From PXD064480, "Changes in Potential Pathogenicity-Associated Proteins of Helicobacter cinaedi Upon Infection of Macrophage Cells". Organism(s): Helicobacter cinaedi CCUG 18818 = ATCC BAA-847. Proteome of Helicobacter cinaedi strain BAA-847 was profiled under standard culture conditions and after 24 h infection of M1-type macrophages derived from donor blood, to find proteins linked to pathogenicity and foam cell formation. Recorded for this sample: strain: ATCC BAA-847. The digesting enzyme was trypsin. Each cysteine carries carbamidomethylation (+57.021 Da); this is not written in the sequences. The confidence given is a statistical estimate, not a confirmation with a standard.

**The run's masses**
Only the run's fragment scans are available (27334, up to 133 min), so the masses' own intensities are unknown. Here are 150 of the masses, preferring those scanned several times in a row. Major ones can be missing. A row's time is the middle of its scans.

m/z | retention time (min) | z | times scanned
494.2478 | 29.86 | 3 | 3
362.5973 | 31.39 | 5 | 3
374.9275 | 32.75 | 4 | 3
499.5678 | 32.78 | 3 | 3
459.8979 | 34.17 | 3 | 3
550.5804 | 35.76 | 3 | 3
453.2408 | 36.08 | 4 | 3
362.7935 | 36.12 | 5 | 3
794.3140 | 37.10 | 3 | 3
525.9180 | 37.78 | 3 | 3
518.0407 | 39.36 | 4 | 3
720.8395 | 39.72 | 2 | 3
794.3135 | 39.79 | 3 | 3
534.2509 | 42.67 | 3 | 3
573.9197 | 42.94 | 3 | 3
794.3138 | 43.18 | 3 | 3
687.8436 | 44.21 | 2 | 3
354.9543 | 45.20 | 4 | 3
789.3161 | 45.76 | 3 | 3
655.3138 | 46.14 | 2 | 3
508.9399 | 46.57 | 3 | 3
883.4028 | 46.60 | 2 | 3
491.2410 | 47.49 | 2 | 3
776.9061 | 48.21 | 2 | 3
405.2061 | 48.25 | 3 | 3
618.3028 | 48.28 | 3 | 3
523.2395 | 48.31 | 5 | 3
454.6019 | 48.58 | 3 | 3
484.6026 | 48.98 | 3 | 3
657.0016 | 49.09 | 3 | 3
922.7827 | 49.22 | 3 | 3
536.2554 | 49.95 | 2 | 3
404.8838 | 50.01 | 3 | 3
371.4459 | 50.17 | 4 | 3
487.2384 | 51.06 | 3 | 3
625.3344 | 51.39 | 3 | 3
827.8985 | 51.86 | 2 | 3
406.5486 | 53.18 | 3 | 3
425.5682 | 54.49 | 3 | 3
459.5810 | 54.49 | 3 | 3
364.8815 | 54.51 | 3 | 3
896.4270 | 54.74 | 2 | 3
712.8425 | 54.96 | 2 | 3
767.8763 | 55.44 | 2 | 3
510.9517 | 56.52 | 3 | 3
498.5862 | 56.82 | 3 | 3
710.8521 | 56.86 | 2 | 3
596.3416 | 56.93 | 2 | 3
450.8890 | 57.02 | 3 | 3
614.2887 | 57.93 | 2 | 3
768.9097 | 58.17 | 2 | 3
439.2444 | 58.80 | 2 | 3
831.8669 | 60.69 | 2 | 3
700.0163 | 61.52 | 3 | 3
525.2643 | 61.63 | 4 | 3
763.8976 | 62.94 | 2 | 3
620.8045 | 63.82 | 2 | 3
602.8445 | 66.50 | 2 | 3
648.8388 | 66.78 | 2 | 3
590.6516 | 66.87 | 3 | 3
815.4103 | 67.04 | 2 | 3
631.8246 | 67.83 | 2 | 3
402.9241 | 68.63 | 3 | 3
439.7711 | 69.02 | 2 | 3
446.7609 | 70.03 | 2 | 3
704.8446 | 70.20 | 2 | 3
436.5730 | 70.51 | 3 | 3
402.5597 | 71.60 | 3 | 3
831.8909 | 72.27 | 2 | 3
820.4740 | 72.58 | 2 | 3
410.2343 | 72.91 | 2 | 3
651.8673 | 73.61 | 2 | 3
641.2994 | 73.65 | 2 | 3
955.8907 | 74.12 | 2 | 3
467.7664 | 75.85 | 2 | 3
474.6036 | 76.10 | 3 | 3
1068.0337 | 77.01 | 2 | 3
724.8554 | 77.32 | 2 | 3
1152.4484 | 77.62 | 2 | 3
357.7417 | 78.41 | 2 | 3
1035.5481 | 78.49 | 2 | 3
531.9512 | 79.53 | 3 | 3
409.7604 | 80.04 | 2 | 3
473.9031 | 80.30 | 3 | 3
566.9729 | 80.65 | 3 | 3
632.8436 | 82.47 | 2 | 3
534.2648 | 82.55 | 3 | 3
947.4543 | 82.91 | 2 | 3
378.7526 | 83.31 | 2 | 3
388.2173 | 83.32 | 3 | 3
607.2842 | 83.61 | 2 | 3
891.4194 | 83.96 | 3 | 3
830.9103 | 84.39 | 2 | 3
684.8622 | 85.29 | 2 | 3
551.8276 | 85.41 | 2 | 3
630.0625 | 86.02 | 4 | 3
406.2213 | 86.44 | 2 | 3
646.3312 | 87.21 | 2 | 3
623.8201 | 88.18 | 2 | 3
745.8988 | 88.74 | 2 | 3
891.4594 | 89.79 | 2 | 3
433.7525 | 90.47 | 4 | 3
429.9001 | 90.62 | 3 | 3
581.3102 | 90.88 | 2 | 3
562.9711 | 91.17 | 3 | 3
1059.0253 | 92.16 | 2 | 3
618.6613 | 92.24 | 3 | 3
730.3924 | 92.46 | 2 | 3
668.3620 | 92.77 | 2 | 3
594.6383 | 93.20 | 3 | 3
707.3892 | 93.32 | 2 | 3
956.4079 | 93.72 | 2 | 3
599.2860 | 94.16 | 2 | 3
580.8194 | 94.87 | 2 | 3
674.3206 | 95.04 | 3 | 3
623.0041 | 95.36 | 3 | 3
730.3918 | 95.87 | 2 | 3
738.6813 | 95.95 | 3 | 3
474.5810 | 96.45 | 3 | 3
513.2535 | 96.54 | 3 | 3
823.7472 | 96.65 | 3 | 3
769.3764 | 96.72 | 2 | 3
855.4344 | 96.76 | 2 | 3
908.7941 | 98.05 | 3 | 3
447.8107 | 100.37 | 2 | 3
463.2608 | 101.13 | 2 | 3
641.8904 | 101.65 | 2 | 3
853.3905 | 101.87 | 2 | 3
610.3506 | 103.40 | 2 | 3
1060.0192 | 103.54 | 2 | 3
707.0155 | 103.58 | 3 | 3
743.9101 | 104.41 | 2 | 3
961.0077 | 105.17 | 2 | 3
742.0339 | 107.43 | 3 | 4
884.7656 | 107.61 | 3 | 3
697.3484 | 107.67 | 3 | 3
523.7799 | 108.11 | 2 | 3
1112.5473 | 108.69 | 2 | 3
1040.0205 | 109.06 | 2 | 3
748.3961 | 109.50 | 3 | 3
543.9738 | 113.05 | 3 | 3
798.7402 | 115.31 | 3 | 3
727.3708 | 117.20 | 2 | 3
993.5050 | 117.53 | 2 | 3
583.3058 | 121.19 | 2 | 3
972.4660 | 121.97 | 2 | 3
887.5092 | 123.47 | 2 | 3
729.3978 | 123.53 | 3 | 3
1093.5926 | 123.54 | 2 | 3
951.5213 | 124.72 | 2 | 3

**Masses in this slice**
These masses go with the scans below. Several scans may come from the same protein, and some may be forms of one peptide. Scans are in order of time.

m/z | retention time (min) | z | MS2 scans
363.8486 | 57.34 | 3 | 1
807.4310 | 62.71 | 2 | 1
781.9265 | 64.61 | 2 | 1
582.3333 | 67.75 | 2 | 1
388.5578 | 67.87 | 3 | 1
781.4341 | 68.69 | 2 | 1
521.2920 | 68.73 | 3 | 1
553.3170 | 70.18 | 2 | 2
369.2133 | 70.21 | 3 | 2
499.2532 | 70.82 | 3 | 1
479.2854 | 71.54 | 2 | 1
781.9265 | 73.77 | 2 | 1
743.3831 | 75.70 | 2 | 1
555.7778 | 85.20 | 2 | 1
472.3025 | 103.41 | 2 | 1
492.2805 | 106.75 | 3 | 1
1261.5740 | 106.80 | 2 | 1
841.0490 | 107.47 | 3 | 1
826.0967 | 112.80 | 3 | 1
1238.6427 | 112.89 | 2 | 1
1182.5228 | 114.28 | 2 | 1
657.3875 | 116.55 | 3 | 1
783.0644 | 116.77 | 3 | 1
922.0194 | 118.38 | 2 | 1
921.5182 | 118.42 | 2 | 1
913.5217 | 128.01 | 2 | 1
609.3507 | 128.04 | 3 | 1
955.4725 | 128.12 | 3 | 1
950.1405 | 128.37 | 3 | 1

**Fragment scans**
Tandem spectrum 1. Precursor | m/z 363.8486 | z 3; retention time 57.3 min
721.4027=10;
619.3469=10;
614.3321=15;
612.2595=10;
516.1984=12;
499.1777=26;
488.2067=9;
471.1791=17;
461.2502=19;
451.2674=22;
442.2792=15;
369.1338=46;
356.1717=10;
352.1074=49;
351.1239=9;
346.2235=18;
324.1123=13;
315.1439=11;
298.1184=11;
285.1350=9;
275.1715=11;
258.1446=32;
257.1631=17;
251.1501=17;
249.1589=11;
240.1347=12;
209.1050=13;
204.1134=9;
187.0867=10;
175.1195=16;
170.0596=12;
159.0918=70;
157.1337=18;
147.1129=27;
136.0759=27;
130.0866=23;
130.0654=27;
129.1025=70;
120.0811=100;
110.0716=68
Plausible peptides: {"CAHFLWQK": "firm, 99%"}
Protein: Proton-translocating NADH-quinone oxidoreductase, chain L (HCCG_01006, A0ABN0BCG1)
Peak labels: Imm-H (110.0716), Imm-F (120.0811), y1-H2O+ (129.1025), y1-NH3+ (130.0866), y1+ (147.1129), Imm-W (159.0918), AH internal (209.1050), y2-H2O+ (257.1631), y2-NH3+ (258.1446), y2+ (275.1715), HF internal (285.1350), b5++ (315.1439), b3-H2O+ (351.1239), AHF internal (356.1717), b3+ (369.1338), y3+ (461.2502), a4+ (488.2067), b4+ (516.1984), y5+ (721.4027)

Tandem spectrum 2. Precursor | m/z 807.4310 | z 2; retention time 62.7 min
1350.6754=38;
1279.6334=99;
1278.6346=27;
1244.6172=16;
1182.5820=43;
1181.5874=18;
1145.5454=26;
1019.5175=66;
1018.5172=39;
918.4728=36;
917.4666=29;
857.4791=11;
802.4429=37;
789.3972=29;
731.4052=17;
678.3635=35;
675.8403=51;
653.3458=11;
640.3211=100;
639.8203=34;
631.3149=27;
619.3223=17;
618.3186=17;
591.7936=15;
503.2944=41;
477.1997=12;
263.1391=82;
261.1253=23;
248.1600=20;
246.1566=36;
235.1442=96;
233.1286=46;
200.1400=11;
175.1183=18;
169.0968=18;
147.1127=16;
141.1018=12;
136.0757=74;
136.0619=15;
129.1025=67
Plausible peptides: {"KIQVGGNTYYEITK": "good, 90%"}
Protein: adenosylhomocysteine nucleosidase (mtnN, A0ABN0B967)
Peak labels: y1-H2O+ (129.1025), Imm-Y (136.0757), y1+ (147.1127), y2+ (248.1600), y5+ (653.3458), y7+ (917.4666), y10+ (1145.5454), y11+ (1244.6172)
Likely interfering peptide: YVAPYTDAIDKEAR, charge 2, m/z 806.41; its peaks: y1+ (175.1183), y2+ (246.1566), b2+ (263.1391), y4+ (503.2944), y5+ (618.3186), y6+ (731.4052), y7+ (802.4429), y9+ (1018.5172), y11+ (1278.6346)

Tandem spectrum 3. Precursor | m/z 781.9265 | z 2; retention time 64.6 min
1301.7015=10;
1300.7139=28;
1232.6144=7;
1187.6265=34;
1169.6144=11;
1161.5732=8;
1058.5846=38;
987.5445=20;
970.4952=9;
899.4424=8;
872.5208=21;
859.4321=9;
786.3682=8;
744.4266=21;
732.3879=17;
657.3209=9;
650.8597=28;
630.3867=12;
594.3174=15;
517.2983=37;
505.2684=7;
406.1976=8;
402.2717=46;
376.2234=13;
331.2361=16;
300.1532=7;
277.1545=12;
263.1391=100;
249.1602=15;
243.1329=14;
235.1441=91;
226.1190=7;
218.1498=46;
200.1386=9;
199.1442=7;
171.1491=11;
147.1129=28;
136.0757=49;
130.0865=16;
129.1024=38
Plausible peptides: {"VYIEADKNLN[Deamidated]ALAK": "firm, 99%"}
Protein: adenosylhomocysteine nucleosidase (mtnN, A0ABN0B967)
Peak labels: y1-H2O+ (129.1024), y1-NH3+ (130.0865), Imm-Y (136.0757), y1+ (147.1129), y2-H2O+ (200.1386), y2+ (218.1498), a2+ (235.1441), IE internal (243.1329), YI-CO internal (249.1602), b2+ (263.1391), YI internal (277.1545), LN[Deamidated]A internal (300.1532), y3+ (331.2361), b3+ (376.2234), y4+ (402.2717), YIE internal (406.1976), b4+ (505.2684), y5+ (517.2983), y11++ (594.3174), y6+ (630.3867), y12++ (650.8597), y13++ (732.3879), y7+ (744.4266), y8+ (872.5208), y9+ (987.5445), y10+ (1058.5846), b10+ (1161.5732), y11-H2O+ (1169.6144), y11+ (1187.6265), b11+ (1232.6144), y12+ (1300.7139)

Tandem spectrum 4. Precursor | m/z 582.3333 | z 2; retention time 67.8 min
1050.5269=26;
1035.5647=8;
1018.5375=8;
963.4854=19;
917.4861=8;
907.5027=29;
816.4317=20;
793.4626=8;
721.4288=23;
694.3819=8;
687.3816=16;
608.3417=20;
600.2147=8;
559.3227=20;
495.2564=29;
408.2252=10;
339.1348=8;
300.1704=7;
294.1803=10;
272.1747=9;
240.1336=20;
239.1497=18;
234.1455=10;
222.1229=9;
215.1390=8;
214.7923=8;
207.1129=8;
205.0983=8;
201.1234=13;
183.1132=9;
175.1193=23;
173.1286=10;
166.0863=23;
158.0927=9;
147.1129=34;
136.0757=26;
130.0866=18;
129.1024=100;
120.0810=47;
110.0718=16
Plausible peptides: {"KQWIISNFK": "firm, 99%"}
Protein: adenosylhomocysteine nucleosidase (mtnN, A0ABN0B967)
Peak labels: Imm-F (120.0810), y1-H2O+ (129.1024), y1-NH3+ (130.0866), y1+ (147.1129), b2-H2O+ (239.1497), b2-NH3+ (240.1336), y2+ (294.1803), y3+ (408.2252), y4+ (495.2564), y5+ (608.3417), y6+ (721.4288), y7+ (907.5027), y8-NH3+ (1018.5375), y8+ (1035.5647)

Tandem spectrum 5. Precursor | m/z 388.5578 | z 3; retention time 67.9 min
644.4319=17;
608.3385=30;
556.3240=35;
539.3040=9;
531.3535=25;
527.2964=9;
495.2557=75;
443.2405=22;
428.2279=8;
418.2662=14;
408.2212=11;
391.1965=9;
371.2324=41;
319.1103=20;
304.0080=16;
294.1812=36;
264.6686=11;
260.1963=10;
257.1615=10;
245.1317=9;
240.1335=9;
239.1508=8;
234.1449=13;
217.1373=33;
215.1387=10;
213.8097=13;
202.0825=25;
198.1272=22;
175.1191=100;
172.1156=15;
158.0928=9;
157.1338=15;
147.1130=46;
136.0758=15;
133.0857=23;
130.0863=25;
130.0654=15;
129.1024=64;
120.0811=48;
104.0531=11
Same neutral mass as scan 4, in a different charge state and at about the same time. Shared peaks include scan 4's y1+, y2+, y3+, y4+ and y5+.
Plausible peptides: {"KQWIISNFK": "firm, 99%"}
Protein: adenosylhomocysteine nucleosidase (mtnN, A0ABN0B967)
Peak labels: b2-H2O++ (120.0811), y1-H2O+ (129.1024), y1-NH3+ (130.0863), y1+ (147.1130), b2-H2O+ (239.1508), b2-NH3+ (240.1335), b2+ (257.1615), y2+ (294.1812), y3-NH3+ (391.1965), y3+ (408.2212), QWI internal (428.2279), b3+ (443.2405), y4+ (495.2557), b4+ (556.3240), y5+ (608.3385)

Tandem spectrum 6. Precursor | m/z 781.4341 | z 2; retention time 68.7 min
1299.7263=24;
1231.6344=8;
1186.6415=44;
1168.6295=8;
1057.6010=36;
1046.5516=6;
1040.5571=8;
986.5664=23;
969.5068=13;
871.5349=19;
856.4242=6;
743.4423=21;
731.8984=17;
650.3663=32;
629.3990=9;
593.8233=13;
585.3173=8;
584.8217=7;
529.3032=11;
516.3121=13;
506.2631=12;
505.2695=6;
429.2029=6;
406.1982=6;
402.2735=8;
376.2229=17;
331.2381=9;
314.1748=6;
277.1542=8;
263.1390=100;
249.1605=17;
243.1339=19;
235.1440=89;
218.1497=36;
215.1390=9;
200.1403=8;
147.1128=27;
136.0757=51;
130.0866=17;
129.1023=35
Relative to scan 3, this peptide measures about 0.98 Da lighter. The peaks in common include that scan's b2+, b3+, b4+, y1+, y2+ and y4+. Moved by the same mass: scan 3's b11+ to 1231.6344, y5+ to 516.3121, y6+ to 629.3990, y7+ to 743.4423, y8+ to 871.5349.
Plausible peptides: {"VYIEADKNLNALAK": "firm, 99%"}
Protein: adenosylhomocysteine nucleosidase (mtnN, A0ABN0B967)
Peak labels: y1-H2O+ (129.1023), y1-NH3+ (130.0866), Imm-Y (136.0757), y1+ (147.1128), y2-H2O+ (200.1403), IE-CO internal (215.1390), y2+ (218.1497), a2+ (235.1440), IE internal (243.1339), YI-CO internal (249.1605), b2+ (263.1390), YI internal (277.1542), b3+ (376.2229), y4+ (402.2735), YIE internal (406.1982), b4+ (505.2695), y5+ (516.3121), y10++ (529.3032), y11-H2O++ (584.8217), y11-NH3++ (585.3173), y11++ (593.8233), y6+ (629.3990), y12++ (650.3663), y13++ (731.8984), y7+ (743.4423), y8+ (871.5349), y9+ (986.5664), b9+ (1046.5516), y10+ (1057.6010), y11-H2O+ (1168.6295), y11+ (1186.6415), b11+ (1231.6344), y12+ (1299.7263)

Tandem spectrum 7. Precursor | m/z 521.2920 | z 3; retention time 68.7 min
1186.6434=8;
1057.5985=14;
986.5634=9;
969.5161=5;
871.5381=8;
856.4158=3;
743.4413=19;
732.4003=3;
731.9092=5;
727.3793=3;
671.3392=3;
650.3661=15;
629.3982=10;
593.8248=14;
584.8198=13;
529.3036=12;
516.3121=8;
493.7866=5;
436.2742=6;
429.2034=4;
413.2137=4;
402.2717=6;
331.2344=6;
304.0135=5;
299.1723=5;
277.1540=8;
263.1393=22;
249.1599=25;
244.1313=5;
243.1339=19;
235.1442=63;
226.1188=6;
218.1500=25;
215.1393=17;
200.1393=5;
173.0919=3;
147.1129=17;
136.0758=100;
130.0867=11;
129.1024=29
Same neutral mass as scan 6, at another charge and at about the same time. Shared peaks include that scan's y7+, y8+, y9+, y10+, y10++, y11+, y11++ and y12++.
Plausible peptides: {"VYIEADKNLNALAK": "firm, 99%"}
Protein: adenosylhomocysteine nucleosidase (mtnN, A0ABN0B967)
Peak labels: y1-H2O+ (129.1024), y1-NH3+ (130.0867), Imm-Y (136.0758), y1+ (147.1129), y2-H2O+ (200.1393), IE-CO internal (215.1393), y2+ (218.1500), a2+ (235.1442), IE internal (243.1339), DK internal (244.1313), YI-CO internal (249.1599), b2+ (263.1393), YI internal (277.1540), LNA internal (299.1723), y3+ (331.2344), y4+ (402.2717), NLNA internal (413.2137), y8++ (436.2742), y9++ (493.7866), y5+ (516.3121), y10++ (529.3036), y11-H2O++ (584.8198), y11++ (593.8248), y6+ (629.3982), y12++ (650.3661), y7+ (743.4413), y8+ (871.5381), y9+ (986.5634), y10+ (1057.5985), y11+ (1186.6434)

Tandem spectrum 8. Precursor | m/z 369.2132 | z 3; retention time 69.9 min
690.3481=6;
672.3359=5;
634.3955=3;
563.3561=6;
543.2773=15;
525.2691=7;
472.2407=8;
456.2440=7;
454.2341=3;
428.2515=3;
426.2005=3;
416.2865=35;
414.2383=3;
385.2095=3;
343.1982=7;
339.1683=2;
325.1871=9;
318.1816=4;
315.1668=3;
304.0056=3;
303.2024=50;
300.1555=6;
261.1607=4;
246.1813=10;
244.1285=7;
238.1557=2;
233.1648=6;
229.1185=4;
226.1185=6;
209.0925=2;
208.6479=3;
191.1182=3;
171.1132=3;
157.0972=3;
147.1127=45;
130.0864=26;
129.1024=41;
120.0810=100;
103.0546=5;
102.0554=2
Plausible peptides: {"DKVEAFLGVK": "firm, 99%"}
Protein: Nitroreducatase family protein (HCBAA847_0825, A0AAI8MM00)
Peak labels: Imm-E (102.0554), Imm-F (120.0810), y1-H2O+ (129.1024), y1-NH3+ (130.0864), y1+ (147.1127), GV internal (157.0972), LG internal (171.1132), y4++ (208.6479), b2-H2O+ (226.1185), VE internal (229.1185), FL-CO internal (233.1648), b2+ (244.1285), y2+ (246.1813), FL internal (261.1607), VEA internal (300.1555), y3+ (303.2024), FLG internal (318.1816), b3-H2O+ (325.1871), b3+ (343.1982), y4+ (416.2865), KVEA internal (428.2515), b4-H2O+ (454.2341), b4+ (472.2407), b5-H2O+ (525.2691), b5+ (543.2773), y5+ (563.3561), y6+ (634.3955), b6-H2O+ (672.3359), b6+ (690.3481)

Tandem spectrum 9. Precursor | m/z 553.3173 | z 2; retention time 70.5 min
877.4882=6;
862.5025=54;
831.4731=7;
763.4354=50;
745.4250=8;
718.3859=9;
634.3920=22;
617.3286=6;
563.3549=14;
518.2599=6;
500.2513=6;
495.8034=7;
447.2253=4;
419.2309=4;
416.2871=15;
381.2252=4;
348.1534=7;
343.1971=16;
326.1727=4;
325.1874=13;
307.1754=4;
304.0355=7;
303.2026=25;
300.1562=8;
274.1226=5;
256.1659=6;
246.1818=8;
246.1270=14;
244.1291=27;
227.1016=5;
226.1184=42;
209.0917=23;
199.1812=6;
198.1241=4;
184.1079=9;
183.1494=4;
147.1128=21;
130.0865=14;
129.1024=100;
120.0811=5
The same neutral mass as scan 8, at another charge. Shared peaks include scan 8's b2+, b3+, y1+, y2+, y3+, y4+, y5+ and y6+.
Plausible peptides: {"DKVEAFLGVK": "firm, 99%"}
Protein: Nitroreducatase family protein (HCBAA847_0825, A0AAI8MM00)
Peak labels: Imm-F (120.0811), y1-H2O+ (129.1024), y1-NH3+ (130.0865), y1+ (147.1128), b2-H2O+ (226.1184), b2-NH3+ (227.1016), b2+ (244.1291), y2+ (246.1818), VEA internal (300.1562), y3+ (303.2026), b3-H2O+ (325.1874), b3-NH3+ (326.1727), b3+ (343.1971), EAF internal (348.1534), y4+ (416.2871), VEAF internal (447.2253), y9++ (495.8034), y5+ (563.3549), y6+ (634.3920), y7-H2O+ (745.4250), y7+ (763.4354), y8+ (862.5025)

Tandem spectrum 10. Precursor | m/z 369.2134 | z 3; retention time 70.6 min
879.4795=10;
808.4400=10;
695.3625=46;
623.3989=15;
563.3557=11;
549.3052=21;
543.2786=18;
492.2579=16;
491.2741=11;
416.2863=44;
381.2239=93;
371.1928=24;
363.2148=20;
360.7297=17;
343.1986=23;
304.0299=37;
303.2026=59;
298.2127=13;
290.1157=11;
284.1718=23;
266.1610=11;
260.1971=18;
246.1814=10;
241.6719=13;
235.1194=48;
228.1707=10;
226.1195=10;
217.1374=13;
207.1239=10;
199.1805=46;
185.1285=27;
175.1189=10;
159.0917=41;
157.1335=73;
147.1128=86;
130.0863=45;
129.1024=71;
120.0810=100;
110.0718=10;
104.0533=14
The same precursor as scan 8. Recurring here: scan 8's b3+, b5+, y1+, y2+, y3+, y4+ and y5+.
Plausible peptides: {"DKVEAFLGVK": "firm, 99%"}
Protein: Nitroreducatase family protein (HCBAA847_0825, A0AAI8MM00)
Peak labels: Imm-F (120.0810), y1-H2O+ (129.1024), y1-NH3+ (130.0863), y1+ (147.1128), b2-H2O+ (226.1195), y2-H2O+ (228.1707), y2+ (246.1814), y3+ (303.2026), b3+ (343.1986), y4+ (416.2863), b5+ (543.2786), y5+ (563.3557)
Likely interfering peptide: IIAIWQPHK, charge 3, m/z 369.22; its peaks: y2+ (284.1718), b3+ (298.2127), y3+ (381.2239), y5+ (695.3625), y7+ (879.4795)

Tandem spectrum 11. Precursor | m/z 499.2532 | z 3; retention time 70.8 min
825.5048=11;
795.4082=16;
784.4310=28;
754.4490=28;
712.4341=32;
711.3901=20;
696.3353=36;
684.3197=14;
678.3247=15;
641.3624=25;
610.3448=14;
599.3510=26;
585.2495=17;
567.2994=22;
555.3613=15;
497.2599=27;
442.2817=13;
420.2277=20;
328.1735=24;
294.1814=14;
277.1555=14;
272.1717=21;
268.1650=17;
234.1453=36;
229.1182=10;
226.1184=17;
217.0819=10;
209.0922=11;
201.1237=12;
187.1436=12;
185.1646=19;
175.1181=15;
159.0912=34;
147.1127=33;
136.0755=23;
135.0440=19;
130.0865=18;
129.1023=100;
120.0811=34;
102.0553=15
Plausible peptides: {"QEKSEVVEFWSK": "firm, 99%"}
Protein: Nitroreducatase family protein (HCBAA847_0825, A0AAI8MM00)
Peak labels: Imm-E (102.0553), Imm-F (120.0811), y1-H2O+ (129.1023), y1-NH3+ (130.0865), y1+ (147.1127), Imm-W (159.0912), y2+ (234.1453), y3+ (420.2277), y4+ (567.2994), b5-NH3+ (585.2495), y5-H2O+ (678.3247), b6-NH3+ (684.3197), y5+ (696.3353), y6+ (795.4082)

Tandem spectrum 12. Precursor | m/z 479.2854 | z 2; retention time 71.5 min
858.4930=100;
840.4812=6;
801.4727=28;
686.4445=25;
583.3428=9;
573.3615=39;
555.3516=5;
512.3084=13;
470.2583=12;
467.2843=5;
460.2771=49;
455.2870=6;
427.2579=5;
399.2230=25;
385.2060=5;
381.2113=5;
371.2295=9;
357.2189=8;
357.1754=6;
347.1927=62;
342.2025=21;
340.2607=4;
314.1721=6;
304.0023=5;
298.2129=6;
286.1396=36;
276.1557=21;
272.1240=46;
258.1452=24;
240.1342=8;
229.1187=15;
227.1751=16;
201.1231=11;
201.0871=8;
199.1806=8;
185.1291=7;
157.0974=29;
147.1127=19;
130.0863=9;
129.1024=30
Plausible peptides: {"VGDLLLAEK": "firm, 99%"}
Protein: adenosylhomocysteine nucleosidase (mtnN, A0ABN0B967)
Peak labels: a2+ (129.1024), y1-NH3+ (130.0863), y1+ (147.1127), b2+ (157.0974), LA internal (185.1291), LL-CO internal (199.1806), AE internal (201.0871), DL-CO internal (201.1231), LL internal (227.1751), DL internal (229.1187), y2-H2O+ (258.1452), b3+ (272.1240), y2+ (276.1557), GDL internal (286.1396), LLA internal (298.2129), LAE internal (314.1721), LLL internal (340.2607), DLL internal (342.2025), y3+ (347.1927), b4+ (385.2060), GDLL internal (399.2230), LLAE internal (427.2579), DLLL internal (455.2870), y4+ (460.2771), y5-H2O+ (555.3516), y5+ (573.3615), y6+ (686.4445), y7+ (801.4727), y8-H2O+ (840.4812), y8+ (858.4930)

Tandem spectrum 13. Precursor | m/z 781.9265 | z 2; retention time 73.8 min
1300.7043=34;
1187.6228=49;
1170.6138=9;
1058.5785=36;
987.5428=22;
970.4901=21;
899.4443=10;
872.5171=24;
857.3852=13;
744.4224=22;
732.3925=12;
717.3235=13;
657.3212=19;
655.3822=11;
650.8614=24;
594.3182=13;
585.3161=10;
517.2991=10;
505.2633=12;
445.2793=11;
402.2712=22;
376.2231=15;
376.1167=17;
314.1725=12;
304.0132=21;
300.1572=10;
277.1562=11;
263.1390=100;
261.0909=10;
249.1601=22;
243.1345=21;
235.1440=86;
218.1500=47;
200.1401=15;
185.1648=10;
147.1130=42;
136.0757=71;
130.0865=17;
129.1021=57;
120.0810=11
Same precursor as scan 3, but 9 min later. The peaks in common include that scan's y8+, y9+, y10+, y11+, y11++, y12+, y12++ and y13++.
Plausible peptides: {"VYIEADKNLN[Deamidated]ALAK": "good, 95%"}
Protein: adenosylhomocysteine nucleosidase (mtnN, A0ABN0B967)
Peak labels: y1-H2O+ (129.1021), y1-NH3+ (130.0865), Imm-Y (136.0757), y1+ (147.1130), y2-H2O+ (200.1401), y2+ (218.1500), a2+ (235.1440), IE internal (243.1345), YI-CO internal (249.1601), b2+ (263.1390), YI internal (277.1562), LN[Deamidated]A internal (300.1572), IEA internal (314.1725), b3+ (376.2231), y4+ (402.2712), b4+ (505.2633), y5+ (517.2991), y11-H2O++ (585.3161), y11++ (594.3182), y12++ (650.8614), y13++ (732.3925), y7+ (744.4224), y8+ (872.5171), y9+ (987.5428), y10+ (1058.5785), y11-NH3+ (1170.6138), y11+ (1187.6228), y12+ (1300.7043)

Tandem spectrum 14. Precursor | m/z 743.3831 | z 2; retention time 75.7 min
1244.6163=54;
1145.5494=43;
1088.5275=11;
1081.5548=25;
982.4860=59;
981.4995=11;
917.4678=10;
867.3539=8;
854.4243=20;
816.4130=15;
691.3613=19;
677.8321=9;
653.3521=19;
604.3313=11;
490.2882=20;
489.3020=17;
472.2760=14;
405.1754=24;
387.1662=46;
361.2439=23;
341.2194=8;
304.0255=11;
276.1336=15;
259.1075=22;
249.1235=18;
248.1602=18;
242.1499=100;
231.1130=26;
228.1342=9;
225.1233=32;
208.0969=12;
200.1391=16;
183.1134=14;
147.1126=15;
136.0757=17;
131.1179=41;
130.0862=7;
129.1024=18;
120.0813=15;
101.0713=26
Against scan 2, the neutral mass is about 128.10 Da lighter. The peaks in common include scan 2's y1+, y2+, y5+, y7+, y10+ and y11+.
Plausible peptides: {"IQVGGNTYYEITK": "firm, 99%"}
Protein: adenosylhomocysteine nucleosidase (mtnN, A0ABN0B967)
Peak labels: Imm-Q (101.0713), y1-H2O+ (129.1024), y1-NH3+ (130.0862), Imm-Y (136.0757), y1+ (147.1126), QV-CO internal (200.1391), b2-NH3+ (225.1233), QV internal (228.1342), b2+ (242.1499), y2+ (248.1602), b3+ (341.2194), y3+ (361.2439), y4-H2O+ (472.2760), y4+ (490.2882), y5+ (653.3521), y12-H2O++ (677.8321), y6+ (816.4130), y7+ (917.4678), y9+ (1088.5275), y10+ (1145.5494), y11+ (1244.6163)

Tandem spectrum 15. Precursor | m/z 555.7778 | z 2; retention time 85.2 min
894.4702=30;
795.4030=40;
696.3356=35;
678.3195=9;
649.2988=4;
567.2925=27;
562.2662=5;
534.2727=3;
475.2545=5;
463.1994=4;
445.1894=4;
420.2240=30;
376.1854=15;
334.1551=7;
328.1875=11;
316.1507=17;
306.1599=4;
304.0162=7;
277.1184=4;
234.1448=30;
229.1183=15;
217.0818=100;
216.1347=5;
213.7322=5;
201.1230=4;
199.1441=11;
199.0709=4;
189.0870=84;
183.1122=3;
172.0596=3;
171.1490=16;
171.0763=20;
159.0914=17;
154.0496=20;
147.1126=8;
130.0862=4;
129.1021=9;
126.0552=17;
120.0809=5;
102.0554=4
Against scan 11, the neutral mass is about 385.20 Da lighter. Shared peaks include scan 11's y1+, y2+, y3+, y4+, y5+ and y6+.
Plausible peptides: {"SEVVEFWSK": "firm, 99%"}
Protein: Nitroreducatase family protein (HCBAA847_0825, A0AAI8MM00)
Peak labels: Imm-E (102.0554), Imm-F (120.0809), y1-H2O+ (129.1021), y1-NH3+ (130.0862), y1+ (147.1126), Imm-W (159.0914), VV-CO internal (171.1490), a2+ (189.0870), b2-H2O+ (199.0709), VV internal (199.1441), EV-CO internal (201.1230), y2-H2O+ (216.1347), b2+ (217.0818), EV internal (229.1183), y2+ (234.1448), EF internal (277.1184), FW-CO internal (306.1599), b3+ (316.1507), EVV internal (328.1875), FW internal (334.1551), VEF internal (376.1854), y3+ (420.2240), EFW-H2O internal (445.1894), EFW internal (463.1994), VVEF internal (475.2545), VEFW internal (562.2662), y4+ (567.2925), y5-H2O+ (678.3195), y5+ (696.3356), y6+ (795.4030), y7+ (894.4702)

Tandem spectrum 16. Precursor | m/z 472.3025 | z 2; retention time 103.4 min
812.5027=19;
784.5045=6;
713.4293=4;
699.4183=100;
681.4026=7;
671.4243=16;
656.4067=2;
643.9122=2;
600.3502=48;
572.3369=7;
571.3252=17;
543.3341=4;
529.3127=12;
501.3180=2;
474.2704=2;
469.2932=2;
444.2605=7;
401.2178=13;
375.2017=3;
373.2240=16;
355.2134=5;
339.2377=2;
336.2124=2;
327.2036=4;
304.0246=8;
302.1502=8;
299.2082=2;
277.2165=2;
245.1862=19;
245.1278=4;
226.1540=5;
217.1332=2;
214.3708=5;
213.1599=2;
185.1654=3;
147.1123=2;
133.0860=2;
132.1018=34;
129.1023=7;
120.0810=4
Plausible peptides: {"KPFGVAVIL": "firm, 99%"}
Protein: Nitroreducatase family protein (HCBAA847_0825, A0AAI8MM00)
Peak labels: Imm-F (120.0810), y1+ (132.1018), VI-CO internal (185.1654), VI internal (213.1599), PF-CO internal (217.1332), b2+ (226.1540), PF internal (245.1278), y2+ (245.1862), PFG internal (302.1502), GVAV internal (327.2036), b3-H2O+ (355.2134), b3+ (373.2240), FGVA internal (375.2017), PFGV internal (401.2178), a5+ (501.3180), b5+ (529.3127), PFGVAV internal (571.3252), b6+ (600.3502), a7+ (671.4243), b7-H2O+ (681.4026), b7+ (699.4183), a8+ (784.5045), b8+ (812.5027)

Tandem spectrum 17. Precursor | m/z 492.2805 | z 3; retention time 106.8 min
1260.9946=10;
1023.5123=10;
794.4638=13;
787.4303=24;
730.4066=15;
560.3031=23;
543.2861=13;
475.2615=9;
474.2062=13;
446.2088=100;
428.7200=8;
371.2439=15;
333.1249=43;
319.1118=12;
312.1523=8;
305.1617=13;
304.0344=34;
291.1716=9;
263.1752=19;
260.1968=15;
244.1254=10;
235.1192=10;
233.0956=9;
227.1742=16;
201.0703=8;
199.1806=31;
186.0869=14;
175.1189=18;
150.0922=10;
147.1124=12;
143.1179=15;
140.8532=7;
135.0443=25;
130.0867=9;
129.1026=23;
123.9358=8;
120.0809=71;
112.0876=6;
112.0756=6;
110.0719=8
Plausible peptides: {"IIFSGVAGGLNADLK": "good, 90%"}
Protein: adenosylhomocysteine nucleosidase (mtnN, A0ABN0B967)
Peak labels: Imm-F (120.0809), y1-H2O+ (129.1026), y1-NH3+ (130.0867), y1+ (147.1124), AGG internal (186.0869), a2+ (199.1806), b2+ (227.1742), y2+ (260.1968), y5+ (560.3031), y7+ (730.4066), y8+ (787.4303)

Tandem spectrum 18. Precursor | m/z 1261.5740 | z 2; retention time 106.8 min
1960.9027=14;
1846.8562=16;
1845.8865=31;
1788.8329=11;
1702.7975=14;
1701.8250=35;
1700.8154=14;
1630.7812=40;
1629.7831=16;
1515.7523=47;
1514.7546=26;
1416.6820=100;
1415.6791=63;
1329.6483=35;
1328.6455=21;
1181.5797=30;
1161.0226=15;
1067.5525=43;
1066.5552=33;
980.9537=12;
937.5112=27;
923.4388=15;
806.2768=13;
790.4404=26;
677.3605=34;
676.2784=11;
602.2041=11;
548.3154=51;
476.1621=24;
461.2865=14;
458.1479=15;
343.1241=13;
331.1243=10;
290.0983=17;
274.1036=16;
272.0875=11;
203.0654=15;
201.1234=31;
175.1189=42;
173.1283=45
Plausible peptides: {"SISDSADGSADVSFDEFLESSAKR via the M+2 peak": "firm, 99%"}
Protein: adenosylhomocysteine nucleosidase (mtnN, A0ABN0B967)
Peak labels: a2+ (173.1283), y1+ (175.1189), b2+ (201.1234), SD internal (203.0654), SDS-H2O internal (272.0875), DSA internal (274.1036), SDS internal (290.0983), SADG internal (331.1243), y4+ (461.2865), y5+ (548.3154), b7+ (676.2784), y6+ (677.3605), y7+ (790.4404), y8+ (937.5112), y9+ (1066.5552), y9+ iso1 (1067.5525), y10+ (1181.5797), y11+ (1328.6455), y11+ iso1 (1329.6483), y12+ (1415.6791), y12+ iso1 (1416.6820), y13+ (1514.7546), y13+ iso1 (1515.7523), y14+ (1629.7831), y14+ iso1 (1630.7812), y15+ (1700.8154), y15+ iso1 (1701.8250)

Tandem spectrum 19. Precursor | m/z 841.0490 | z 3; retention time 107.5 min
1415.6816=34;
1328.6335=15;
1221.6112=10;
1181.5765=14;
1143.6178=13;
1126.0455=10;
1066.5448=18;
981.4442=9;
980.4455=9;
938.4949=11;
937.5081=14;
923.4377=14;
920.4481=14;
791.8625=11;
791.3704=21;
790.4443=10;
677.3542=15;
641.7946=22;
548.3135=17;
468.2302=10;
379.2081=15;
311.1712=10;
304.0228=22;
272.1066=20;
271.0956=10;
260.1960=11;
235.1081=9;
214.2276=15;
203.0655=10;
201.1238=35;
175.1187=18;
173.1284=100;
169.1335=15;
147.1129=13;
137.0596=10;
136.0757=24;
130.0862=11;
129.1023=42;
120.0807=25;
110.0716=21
Plausible peptides: {"SISDSADGSADVSFDEFLESSAKR via the M+1 peak": "good, 90%"}
Protein: adenosylhomocysteine nucleosidase (mtnN, A0ABN0B967)
Peak labels: Imm-F (120.0807), a2+ (173.1284), y1+ (175.1187), b2+ (201.1238), SD internal (203.0655), SF internal (235.1081), y5+ (548.3135), y6+ (677.3542), y7+ (790.4443), y8+ (937.5081), y18++ (980.4455), y9+ (1066.5448), y10+ (1181.5765), y11+ (1328.6335), y12+ (1415.6816)

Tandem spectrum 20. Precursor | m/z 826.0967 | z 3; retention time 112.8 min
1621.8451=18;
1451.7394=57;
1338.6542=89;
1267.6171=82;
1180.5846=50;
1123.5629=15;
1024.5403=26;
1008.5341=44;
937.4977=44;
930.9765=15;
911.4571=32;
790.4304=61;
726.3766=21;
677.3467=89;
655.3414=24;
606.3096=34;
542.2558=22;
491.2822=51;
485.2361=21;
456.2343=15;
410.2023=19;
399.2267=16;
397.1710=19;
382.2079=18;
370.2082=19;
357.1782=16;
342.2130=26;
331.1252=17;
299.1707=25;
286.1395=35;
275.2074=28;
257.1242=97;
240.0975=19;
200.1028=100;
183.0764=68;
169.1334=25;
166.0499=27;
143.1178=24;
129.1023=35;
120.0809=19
Plausible peptides: {"AQGIDLQQGIIASGDAFIADSEKK via the M+1 peak": "firm, 99%"}
Protein: adenosylhomocysteine nucleosidase (mtnN, A0ABN0B967)
Peak labels: Imm-F (120.0809), y1-H2O+ (129.1023), b2-NH3+ (183.0764), b2+ (200.1028), b3-NH3+ (240.0975), b3+ (257.1242), y2+ (275.2074), GID internal (286.1395), QGI internal (299.1707), ASGD internal (331.1252), a4+ (342.2130), DLQ internal (357.1782), b4+ (370.2082), GIDL internal (399.2267), b5+ (485.2361), y4+ (491.2822), y5+ (606.3096), y6+ (677.3467), b7+ (726.3766), y7+ (790.4304), b9+ (911.4571), y18-NH3++ (930.9765), y8+ (937.4977), y9+ (1008.5341), b10+ (1024.5403), y10+ (1123.5629), y11+ (1180.5846), y12+ (1267.6171), y13+ (1338.6542), y14+ (1451.7394), y16+ (1621.8451)

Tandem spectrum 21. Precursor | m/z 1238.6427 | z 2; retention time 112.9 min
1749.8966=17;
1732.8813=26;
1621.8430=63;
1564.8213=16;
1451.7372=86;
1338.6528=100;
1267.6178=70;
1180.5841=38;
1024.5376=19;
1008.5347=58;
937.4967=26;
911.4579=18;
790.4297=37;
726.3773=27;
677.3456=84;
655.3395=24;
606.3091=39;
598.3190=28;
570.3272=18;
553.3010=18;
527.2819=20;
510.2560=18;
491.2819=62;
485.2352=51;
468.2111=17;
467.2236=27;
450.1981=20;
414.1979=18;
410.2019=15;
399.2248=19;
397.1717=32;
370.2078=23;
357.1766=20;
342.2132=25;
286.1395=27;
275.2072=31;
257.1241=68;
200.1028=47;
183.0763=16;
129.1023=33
Plausible peptides: {"AQGIDLQQGIIASGDAFIADSEKK via the M+1 peak": "firm, 99%"}
Protein: adenosylhomocysteine nucleosidase (mtnN, A0ABN0B967)
Peak labels: y1-H2O+ (129.1023), b2-NH3+ (183.0763), b2+ (200.1028), b3+ (257.1241), y2+ (275.2072), GID internal (286.1395), a4+ (342.2132), DLQ internal (357.1766), b4+ (370.2078), GIDL internal (399.2248), QGID internal (414.1979), b5-H2O+ (467.2236), b5-NH3+ (468.2111), b5+ (485.2352), y4+ (491.2819), a6+ (570.3272), b6+ (598.3190), y5+ (606.3091), y6+ (677.3456), b7+ (726.3773), y7+ (790.4297), b9+ (911.4579), y8+ (937.4967), y9+ (1008.5347), b10+ (1024.5376), y11+ (1180.5841), y12+ (1267.6178), y13+ (1338.6528), y14+ (1451.7372), y15+ (1564.8213), y16+ (1621.8430), y17-NH3+ (1732.8813), y17+ (1749.8966)

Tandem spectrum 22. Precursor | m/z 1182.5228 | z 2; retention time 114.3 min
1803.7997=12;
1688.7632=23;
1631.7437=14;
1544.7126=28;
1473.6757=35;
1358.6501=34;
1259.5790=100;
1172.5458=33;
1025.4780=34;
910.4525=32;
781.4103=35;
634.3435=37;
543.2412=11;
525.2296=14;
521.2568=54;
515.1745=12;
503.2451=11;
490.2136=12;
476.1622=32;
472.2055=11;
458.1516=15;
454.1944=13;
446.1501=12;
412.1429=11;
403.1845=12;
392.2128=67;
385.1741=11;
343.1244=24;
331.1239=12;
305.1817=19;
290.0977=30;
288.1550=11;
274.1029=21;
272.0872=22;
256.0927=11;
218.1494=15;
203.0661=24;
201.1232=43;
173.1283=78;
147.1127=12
Plausible peptides: {"SISDSADGSADVSFDEFLESSAK": "firm, 99%"}
Protein: adenosylhomocysteine nucleosidase (mtnN, A0ABN0B967)
Peak labels: y1+ (147.1127), a2+ (173.1283), b2+ (201.1232), SD internal (203.0661), y2+ (218.1494), DSA-H2O internal (256.0927), SDS-H2O internal (272.0872), DSA internal (274.1029), b3+ (288.1550), SDS internal (290.0977), y3+ (305.1817), SADG internal (331.1239), b4-H2O+ (385.1741), y4+ (392.2128), b4+ (403.1845), b5-H2O+ (472.2055), b5+ (490.2136), y5-H2O+ (503.2451), y5+ (521.2568), b6-H2O+ (543.2412), y6+ (634.3435), y7+ (781.4103), y8+ (910.4525), y9+ (1025.4780), y10+ (1172.5458), y11+ (1259.5790), y12+ (1358.6501), y13+ (1473.6757), y14+ (1544.7126), y15+ (1631.7437), y16+ (1688.7632), y17+ (1803.7997)

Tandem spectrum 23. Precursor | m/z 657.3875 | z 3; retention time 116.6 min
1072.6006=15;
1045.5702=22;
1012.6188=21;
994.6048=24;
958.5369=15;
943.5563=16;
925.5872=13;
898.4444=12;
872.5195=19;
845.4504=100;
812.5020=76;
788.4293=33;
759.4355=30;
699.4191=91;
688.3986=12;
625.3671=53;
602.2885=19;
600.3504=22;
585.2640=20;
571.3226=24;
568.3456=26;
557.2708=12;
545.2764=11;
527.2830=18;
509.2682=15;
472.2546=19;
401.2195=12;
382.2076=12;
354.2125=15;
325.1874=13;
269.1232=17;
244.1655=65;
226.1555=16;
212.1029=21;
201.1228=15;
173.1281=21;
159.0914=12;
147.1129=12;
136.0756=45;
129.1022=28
Against scan 16, the neutral mass is about 1026.55 Da heavier. The peaks in common include scan 16's b2+, b6+, b7+ and b8+.
Plausible peptides: {"KPFGVAVILSLGYGPNLPK": "firm, 99%"}
Protein: Nitroreducatase family protein (HCBAA847_0825, A0AAI8MM00)
Peak labels: y1-H2O+ (129.1022), Imm-Y (136.0756), y1+ (147.1129), LS-CO internal (173.1281), LS internal (201.1228), PN internal (212.1029), b2+ (226.1555), y2+ (244.1655), GPN internal (269.1232), PNL internal (325.1874), GPNL internal (382.2076), PFGV internal (401.2195), PFGVA internal (472.2546), y5+ (568.3456), PFGVAV internal (571.3226), b6+ (600.3504), y6+ (625.3671), b7+ (699.4191), y7+ (788.4293), b8+ (812.5020), y8+ (845.4504), b9+ (925.5872), y9+ (958.5369), b10-H2O+ (994.6048), b10+ (1012.6188), y10+ (1045.5702)
Likely interfering peptide: GAIEAIAELAISR, charge 2, m/z 657.38; its peaks: y6+ (688.3986), y7+ (759.4355), y8+ (872.5195), y9+ (943.5563), y10+ (1072.6006)

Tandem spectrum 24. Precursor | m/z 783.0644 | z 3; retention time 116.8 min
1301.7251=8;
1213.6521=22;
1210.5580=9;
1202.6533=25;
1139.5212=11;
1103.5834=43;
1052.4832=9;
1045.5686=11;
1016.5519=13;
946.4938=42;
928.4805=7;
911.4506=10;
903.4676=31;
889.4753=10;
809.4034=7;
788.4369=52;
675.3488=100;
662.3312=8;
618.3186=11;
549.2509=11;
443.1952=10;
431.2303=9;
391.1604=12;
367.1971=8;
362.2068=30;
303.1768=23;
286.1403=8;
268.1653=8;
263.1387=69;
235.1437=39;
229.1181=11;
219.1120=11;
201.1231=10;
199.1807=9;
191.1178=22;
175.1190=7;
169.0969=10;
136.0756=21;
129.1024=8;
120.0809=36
Plausible peptides: {"AQGIDLQQGIIASGDAFIADSEK": "good, 90%"}
Protein: adenosylhomocysteine nucleosidase (mtnN, A0ABN0B967)
Peak labels: Imm-F (120.0809), y1-H2O+ (129.1024), y5+ (549.2509), y6+ (662.3312), y7+ (809.4034), b9+ (911.4506), y10+ (1052.4832), y11+ (1139.5212), y12+ (1210.5580)
Likely interfering peptide: VYVVSLDLPFAQGR, charge 2, m/z 782.43; its peaks: y1+ (175.1190), b2+ (263.1387), b3+ (362.2068), y7+ (788.4369), y8+ (903.4676), y9+ (1016.5519), y10+ (1103.5834), y11+ (1202.6533), y12+ (1301.7251)

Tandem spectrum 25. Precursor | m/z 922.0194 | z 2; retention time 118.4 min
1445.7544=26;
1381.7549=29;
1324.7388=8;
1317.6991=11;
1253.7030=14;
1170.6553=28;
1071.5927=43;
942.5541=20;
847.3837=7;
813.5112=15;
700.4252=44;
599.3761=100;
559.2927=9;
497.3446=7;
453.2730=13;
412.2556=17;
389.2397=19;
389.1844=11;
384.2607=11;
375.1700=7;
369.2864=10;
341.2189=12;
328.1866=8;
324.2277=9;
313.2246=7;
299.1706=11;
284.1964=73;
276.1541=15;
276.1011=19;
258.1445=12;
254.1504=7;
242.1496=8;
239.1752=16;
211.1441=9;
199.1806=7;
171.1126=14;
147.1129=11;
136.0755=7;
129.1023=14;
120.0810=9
Plausible peptides: {"LGIIGAM[Oxidation]VEEITPLLEK via the M+1 peak": "firm, 99%"}
Protein: adenosylhomocysteine nucleosidase (mtnN, A0ABN0B967)
Peak labels: y1-H2O+ (129.1023), y1+ (147.1129), b2+ (171.1126), PL internal (211.1441), IGA internal (242.1496), y2-H2O+ (258.1445), GAM[Oxidation] internal (276.1011), y2+ (276.1541), b3+ (284.1964), PLL internal (324.2277), GIIG internal (341.2189), GAM[Oxidation]V internal (375.1700), IGAM[Oxidation] internal (389.1844), y3+ (389.2397), PLLE internal (453.2730), y5+ (599.3761), y6+ (700.4252), y7+ (813.5112), y8+ (942.5541), y9+ (1071.5927), y10+ (1170.6553), y11-CH4SO+ (1253.7030), y11+ (1317.6991), y12-CH4SO+ (1324.7388), y13-CH4SO+ (1381.7549), y13+ (1445.7544)

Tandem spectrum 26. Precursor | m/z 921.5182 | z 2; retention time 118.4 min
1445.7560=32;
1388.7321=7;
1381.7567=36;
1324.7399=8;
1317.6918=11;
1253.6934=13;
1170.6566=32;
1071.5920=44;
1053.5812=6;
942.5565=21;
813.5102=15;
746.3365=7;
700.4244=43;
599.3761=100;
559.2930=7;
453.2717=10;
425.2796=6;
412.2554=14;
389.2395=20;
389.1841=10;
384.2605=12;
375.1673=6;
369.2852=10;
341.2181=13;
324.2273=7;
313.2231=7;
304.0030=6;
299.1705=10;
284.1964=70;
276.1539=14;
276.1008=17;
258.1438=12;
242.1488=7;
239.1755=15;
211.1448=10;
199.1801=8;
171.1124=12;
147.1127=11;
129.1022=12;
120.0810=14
Plausible peptides: {"LGIIGAM[Oxidation]VEEITPLLEK": "firm, 99%"}
Protein: adenosylhomocysteine nucleosidase (mtnN, A0ABN0B967)
Peak labels: y1-H2O+ (129.1022), y1+ (147.1127), b2+ (171.1124), PL internal (211.1448), IGA internal (242.1488), y2-H2O+ (258.1438), GAM[Oxidation] internal (276.1008), y2+ (276.1539), b3+ (284.1964), PLL internal (324.2273), GIIG internal (341.2181), GAM[Oxidation]V internal (375.1673), IGAM[Oxidation] internal (389.1841), y3+ (389.2395), PLLE internal (453.2717), y5+ (599.3761), y6+ (700.4244), y7+ (813.5102), y8+ (942.5565), y9-H2O+ (1053.5812), y9+ (1071.5920), y10+ (1170.6566), y11-CH4SO+ (1253.6934), y11+ (1317.6918), y12-CH4SO+ (1324.7399), y13-CH4SO+ (1381.7567), y12+ (1388.7321), y13+ (1445.7560)

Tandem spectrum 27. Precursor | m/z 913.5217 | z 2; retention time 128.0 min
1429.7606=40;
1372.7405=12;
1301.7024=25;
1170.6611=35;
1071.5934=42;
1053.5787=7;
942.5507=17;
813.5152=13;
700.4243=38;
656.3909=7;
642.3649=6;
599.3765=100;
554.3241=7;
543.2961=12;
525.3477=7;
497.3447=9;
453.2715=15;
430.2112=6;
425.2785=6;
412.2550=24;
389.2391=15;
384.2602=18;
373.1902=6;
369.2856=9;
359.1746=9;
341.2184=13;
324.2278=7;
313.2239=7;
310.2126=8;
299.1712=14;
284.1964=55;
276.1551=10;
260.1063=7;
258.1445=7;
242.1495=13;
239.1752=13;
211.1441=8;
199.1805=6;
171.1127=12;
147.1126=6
Against scan 26, the neutral mass is about 15.99 Da lighter. Recurring here: that scan's y2+, y3+, y5+, y6+, y7+, y8+, y9+ and y10+. Moved by the same mass: scan 26's y11+ to 1301.7024, y12+ to 1372.7405, y13+ to 1429.7606.
Plausible peptides: {"LGIIGAMVEEITPLLEK": "firm, 99%"}
Protein: adenosylhomocysteine nucleosidase (mtnN, A0ABN0B967)
Peak labels: y1+ (147.1126), b2+ (171.1127), PL internal (211.1441), IGA internal (242.1495), y2-H2O+ (258.1445), GAM internal (260.1063), y2+ (276.1551), b3+ (284.1964), PLL internal (324.2278), GIIG internal (341.2184), GAMV internal (359.1746), IGAM internal (373.1902), y3+ (389.2391), ITPL internal (425.2785), PLLE internal (453.2715), y5+ (599.3765), y6+ (700.4243), y7+ (813.5152), y8+ (942.5507), y9-H2O+ (1053.5787), y9+ (1071.5934), y10+ (1170.6611), y11+ (1301.7024), y12+ (1372.7405), y13+ (1429.7606)

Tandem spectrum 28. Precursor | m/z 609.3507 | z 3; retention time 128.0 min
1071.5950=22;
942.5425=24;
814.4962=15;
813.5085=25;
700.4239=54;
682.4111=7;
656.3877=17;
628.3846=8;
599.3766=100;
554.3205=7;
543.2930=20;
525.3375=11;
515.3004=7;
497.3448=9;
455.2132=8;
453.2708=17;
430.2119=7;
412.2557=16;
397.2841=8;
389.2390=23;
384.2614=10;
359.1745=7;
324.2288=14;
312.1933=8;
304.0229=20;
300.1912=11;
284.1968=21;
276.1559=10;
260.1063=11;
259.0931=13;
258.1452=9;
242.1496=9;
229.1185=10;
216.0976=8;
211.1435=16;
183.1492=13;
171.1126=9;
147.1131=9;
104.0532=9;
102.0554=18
Same neutral mass as scan 27, at another charge and at about the same time. Shared peaks include scan 27's y1+, y2+, y3+, y5+, y6+, y7+, y8+ and y9+.
Plausible peptides: {"LGIIGAMVEEITPLLEK": "firm, 99%"}
Protein: adenosylhomocysteine nucleosidase (mtnN, A0ABN0B967)
Peak labels: Imm-E (102.0554), Imm-M (104.0532), y1+ (147.1131), b2+ (171.1126), PL-CO internal (183.1492), PL internal (211.1435), VE internal (229.1185), IGA internal (242.1496), y2-H2O+ (258.1452), EE internal (259.0931), GAM internal (260.1063), y2+ (276.1559), b3+ (284.1968), y5++ (300.1912), ITP internal (312.1933), PLL internal (324.2288), GAMV internal (359.1745), y3+ (389.2390), b4+ (397.2841), PLLE internal (453.2708), a6+ (497.3448), b6+ (525.3375), y5+ (599.3766), a7+ (628.3846), b7+ (656.3877), y6-H2O+ (682.4111), y6+ (700.4239), y7+ (813.5085), y8+ (942.5425), y9+ (1071.5950)

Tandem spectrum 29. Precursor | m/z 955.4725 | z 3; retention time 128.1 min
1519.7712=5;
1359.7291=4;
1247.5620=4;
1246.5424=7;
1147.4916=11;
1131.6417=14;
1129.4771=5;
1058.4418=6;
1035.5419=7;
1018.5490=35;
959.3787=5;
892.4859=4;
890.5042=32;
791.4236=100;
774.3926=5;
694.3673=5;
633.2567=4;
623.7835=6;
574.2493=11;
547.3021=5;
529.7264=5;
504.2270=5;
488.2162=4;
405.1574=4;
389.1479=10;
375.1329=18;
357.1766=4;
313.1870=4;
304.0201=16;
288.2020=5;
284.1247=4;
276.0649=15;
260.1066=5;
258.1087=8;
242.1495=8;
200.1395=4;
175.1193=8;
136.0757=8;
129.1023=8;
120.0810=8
Plausible peptides: {"ADAVEM[Oxidation]EGASVAVVCDLLQVPFCVLR": "firm, 99%"}
Protein: adenosylhomocysteine nucleosidase (mtnN, A0ABN0B967)
Peak labels: Imm-F (120.0810), y1+ (175.1193), LQ internal (242.1495), b3+ (258.1087), VC internal (260.1066), CD internal (276.0649), y2+ (288.2020), b4+ (357.1766), VCD internal (375.1329), CDL internal (389.1479), PFC internal (405.1574), VCDL internal (488.2162), VPFC internal (504.2270), y4+ (547.3021), b6+ (633.2567), y5+ (694.3673), y6-NH3+ (774.3926), y6+ (791.4236), y7+ (890.5042), b10-H2O+ (959.3787), y8+ (1018.5490), b11-H2O+ (1058.4418), b12-H2O+ (1129.4771), y9+ (1131.6417), b12+ (1147.4916), b13+ (1246.5424), y11+ (1359.7291), y12+ (1519.7712)

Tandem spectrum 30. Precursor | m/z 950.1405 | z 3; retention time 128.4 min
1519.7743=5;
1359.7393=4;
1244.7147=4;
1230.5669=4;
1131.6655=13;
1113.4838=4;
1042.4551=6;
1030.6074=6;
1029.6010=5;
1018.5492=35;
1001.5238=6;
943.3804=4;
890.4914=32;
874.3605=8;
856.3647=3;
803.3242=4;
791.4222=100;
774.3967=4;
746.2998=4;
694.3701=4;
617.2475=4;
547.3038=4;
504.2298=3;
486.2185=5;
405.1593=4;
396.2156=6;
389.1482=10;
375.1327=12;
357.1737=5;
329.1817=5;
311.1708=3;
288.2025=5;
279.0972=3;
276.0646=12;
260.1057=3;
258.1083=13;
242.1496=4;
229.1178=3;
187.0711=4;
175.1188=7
Relative to scan 29, this peptide measures about 16.00 Da lighter. Recurring here: that scan's y2+, y4+, y5+, y6+, y7+, y8+, y11+ and y12+. Moved by the same mass: that scan's b13+ to 1230.5669.
Plausible peptides: {"ADAVEMEGASVAVVCDLLQVPFCVLR": "firm, 99%"}
Protein: adenosylhomocysteine nucleosidase (mtnN, A0ABN0B967)
Peak labels: y1+ (175.1188), b2+ (187.0711), VE internal (229.1178), LQ internal (242.1496), b3+ (258.1083), VC internal (260.1057), CD internal (276.0646), y2+ (288.2025), a4+ (329.1817), b4+ (357.1737), VCD internal (375.1327), CDL internal (389.1482), y6++ (396.2156), PFC internal (405.1593), b5+ (486.2185), VPFC internal (504.2298), y4+ (547.3038), y5+ (694.3701), b7+ (746.2998), y6-NH3+ (774.3967), y6+ (791.4222), b8+ (803.3242), b9+ (874.3605), y7+ (890.4914), b10-H2O+ (943.3804), y8-NH3+ (1001.5238), y8+ (1018.5492), b11-H2O+ (1042.4551), b12-H2O+ (1113.4838), b13+ (1230.5669), y10+ (1244.7147), y11+ (1359.7393), y12+ (1519.7743)

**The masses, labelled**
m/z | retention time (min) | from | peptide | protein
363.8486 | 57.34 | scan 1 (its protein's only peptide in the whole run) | CAHFLWQK | Proton-translocating NADH-quinone oxidoreductase, chain L (A0ABN0BCG1) (rests on one peptide)
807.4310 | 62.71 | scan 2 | KIQVGGNTYYEITK | mtnN
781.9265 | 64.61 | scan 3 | VYIEADKNLN[Deamidated]ALAK | mtnN
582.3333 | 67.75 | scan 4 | KQWIISNFK | mtnN
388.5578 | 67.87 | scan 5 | KQWIISNFK | mtnN
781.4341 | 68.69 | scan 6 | VYIEADKNLNALAK | mtnN
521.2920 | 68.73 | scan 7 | VYIEADKNLNALAK | mtnN
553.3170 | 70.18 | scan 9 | DKVEAFLGVK | Nitroreducatase family protein (A0AAI8MM00)
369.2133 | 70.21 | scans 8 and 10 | DKVEAFLGVK | Nitroreducatase family protein (A0AAI8MM00)
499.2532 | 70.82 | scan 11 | QEKSEVVEFWSK | Nitroreducatase family protein (A0AAI8MM00)
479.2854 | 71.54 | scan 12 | VGDLLLAEK | mtnN
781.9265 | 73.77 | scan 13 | VYIEADKNLN[Deamidated]ALAK | mtnN
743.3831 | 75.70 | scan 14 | IQVGGNTYYEITK | mtnN
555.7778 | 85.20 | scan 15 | SEVVEFWSK | Nitroreducatase family protein (A0AAI8MM00)
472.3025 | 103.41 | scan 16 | KPFGVAVIL | Nitroreducatase family protein (A0AAI8MM00)
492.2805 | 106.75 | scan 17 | IIFSGVAGGLNADLK | mtnN
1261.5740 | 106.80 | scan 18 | SISDSADGSADVSFDEFLESSAKR via the M+2 peak | mtnN
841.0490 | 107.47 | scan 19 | SISDSADGSADVSFDEFLESSAKR via the M+1 peak | mtnN
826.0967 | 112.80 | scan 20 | AQGIDLQQGIIASGDAFIADSEKK via the M+1 peak | mtnN
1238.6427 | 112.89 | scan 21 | AQGIDLQQGIIASGDAFIADSEKK via the M+1 peak | mtnN
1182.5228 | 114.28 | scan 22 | SISDSADGSADVSFDEFLESSAK | mtnN
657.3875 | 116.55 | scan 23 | KPFGVAVILSLGYGPNLPK | Nitroreducatase family protein (A0AAI8MM00)
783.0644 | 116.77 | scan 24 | AQGIDLQQGIIASGDAFIADSEK | mtnN
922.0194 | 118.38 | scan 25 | LGIIGAM[Oxidation]VEEITPLLEK via the M+1 peak | mtnN
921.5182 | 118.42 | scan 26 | LGIIGAM[Oxidation]VEEITPLLEK | mtnN
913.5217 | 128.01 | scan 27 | LGIIGAMVEEITPLLEK | mtnN
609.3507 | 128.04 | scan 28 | LGIIGAMVEEITPLLEK | mtnN
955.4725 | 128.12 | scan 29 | ADAVEM[Oxidation]EGASVAVVCDLLQVPFCVLR | mtnN
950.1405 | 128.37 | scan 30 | ADAVEMEGASVAVVCDLLQVPFCVLR | mtnN

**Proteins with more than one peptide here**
- Scans 2, 3, 4, 5, 6, 7, 12, 13, 14, 17, 18, 19, 20, 21, 22, 24, 25, 26, 27, 28, 29 and 30: 12 peptides of adenosylhomocysteine nucleosidase (mtnN, A0ABN0B967). These scans cover residues 3-19, 25-38, 71-94, 117-130 and 135-216 of its 231 residues.
- Scans 8, 9, 10, 11, 15, 16 and 23: 5 peptides of Nitroreducatase family protein (HCBAA847_0825, A0AAI8MM00). These scans cover residues 158-186 and 192-203 of its 203 residues.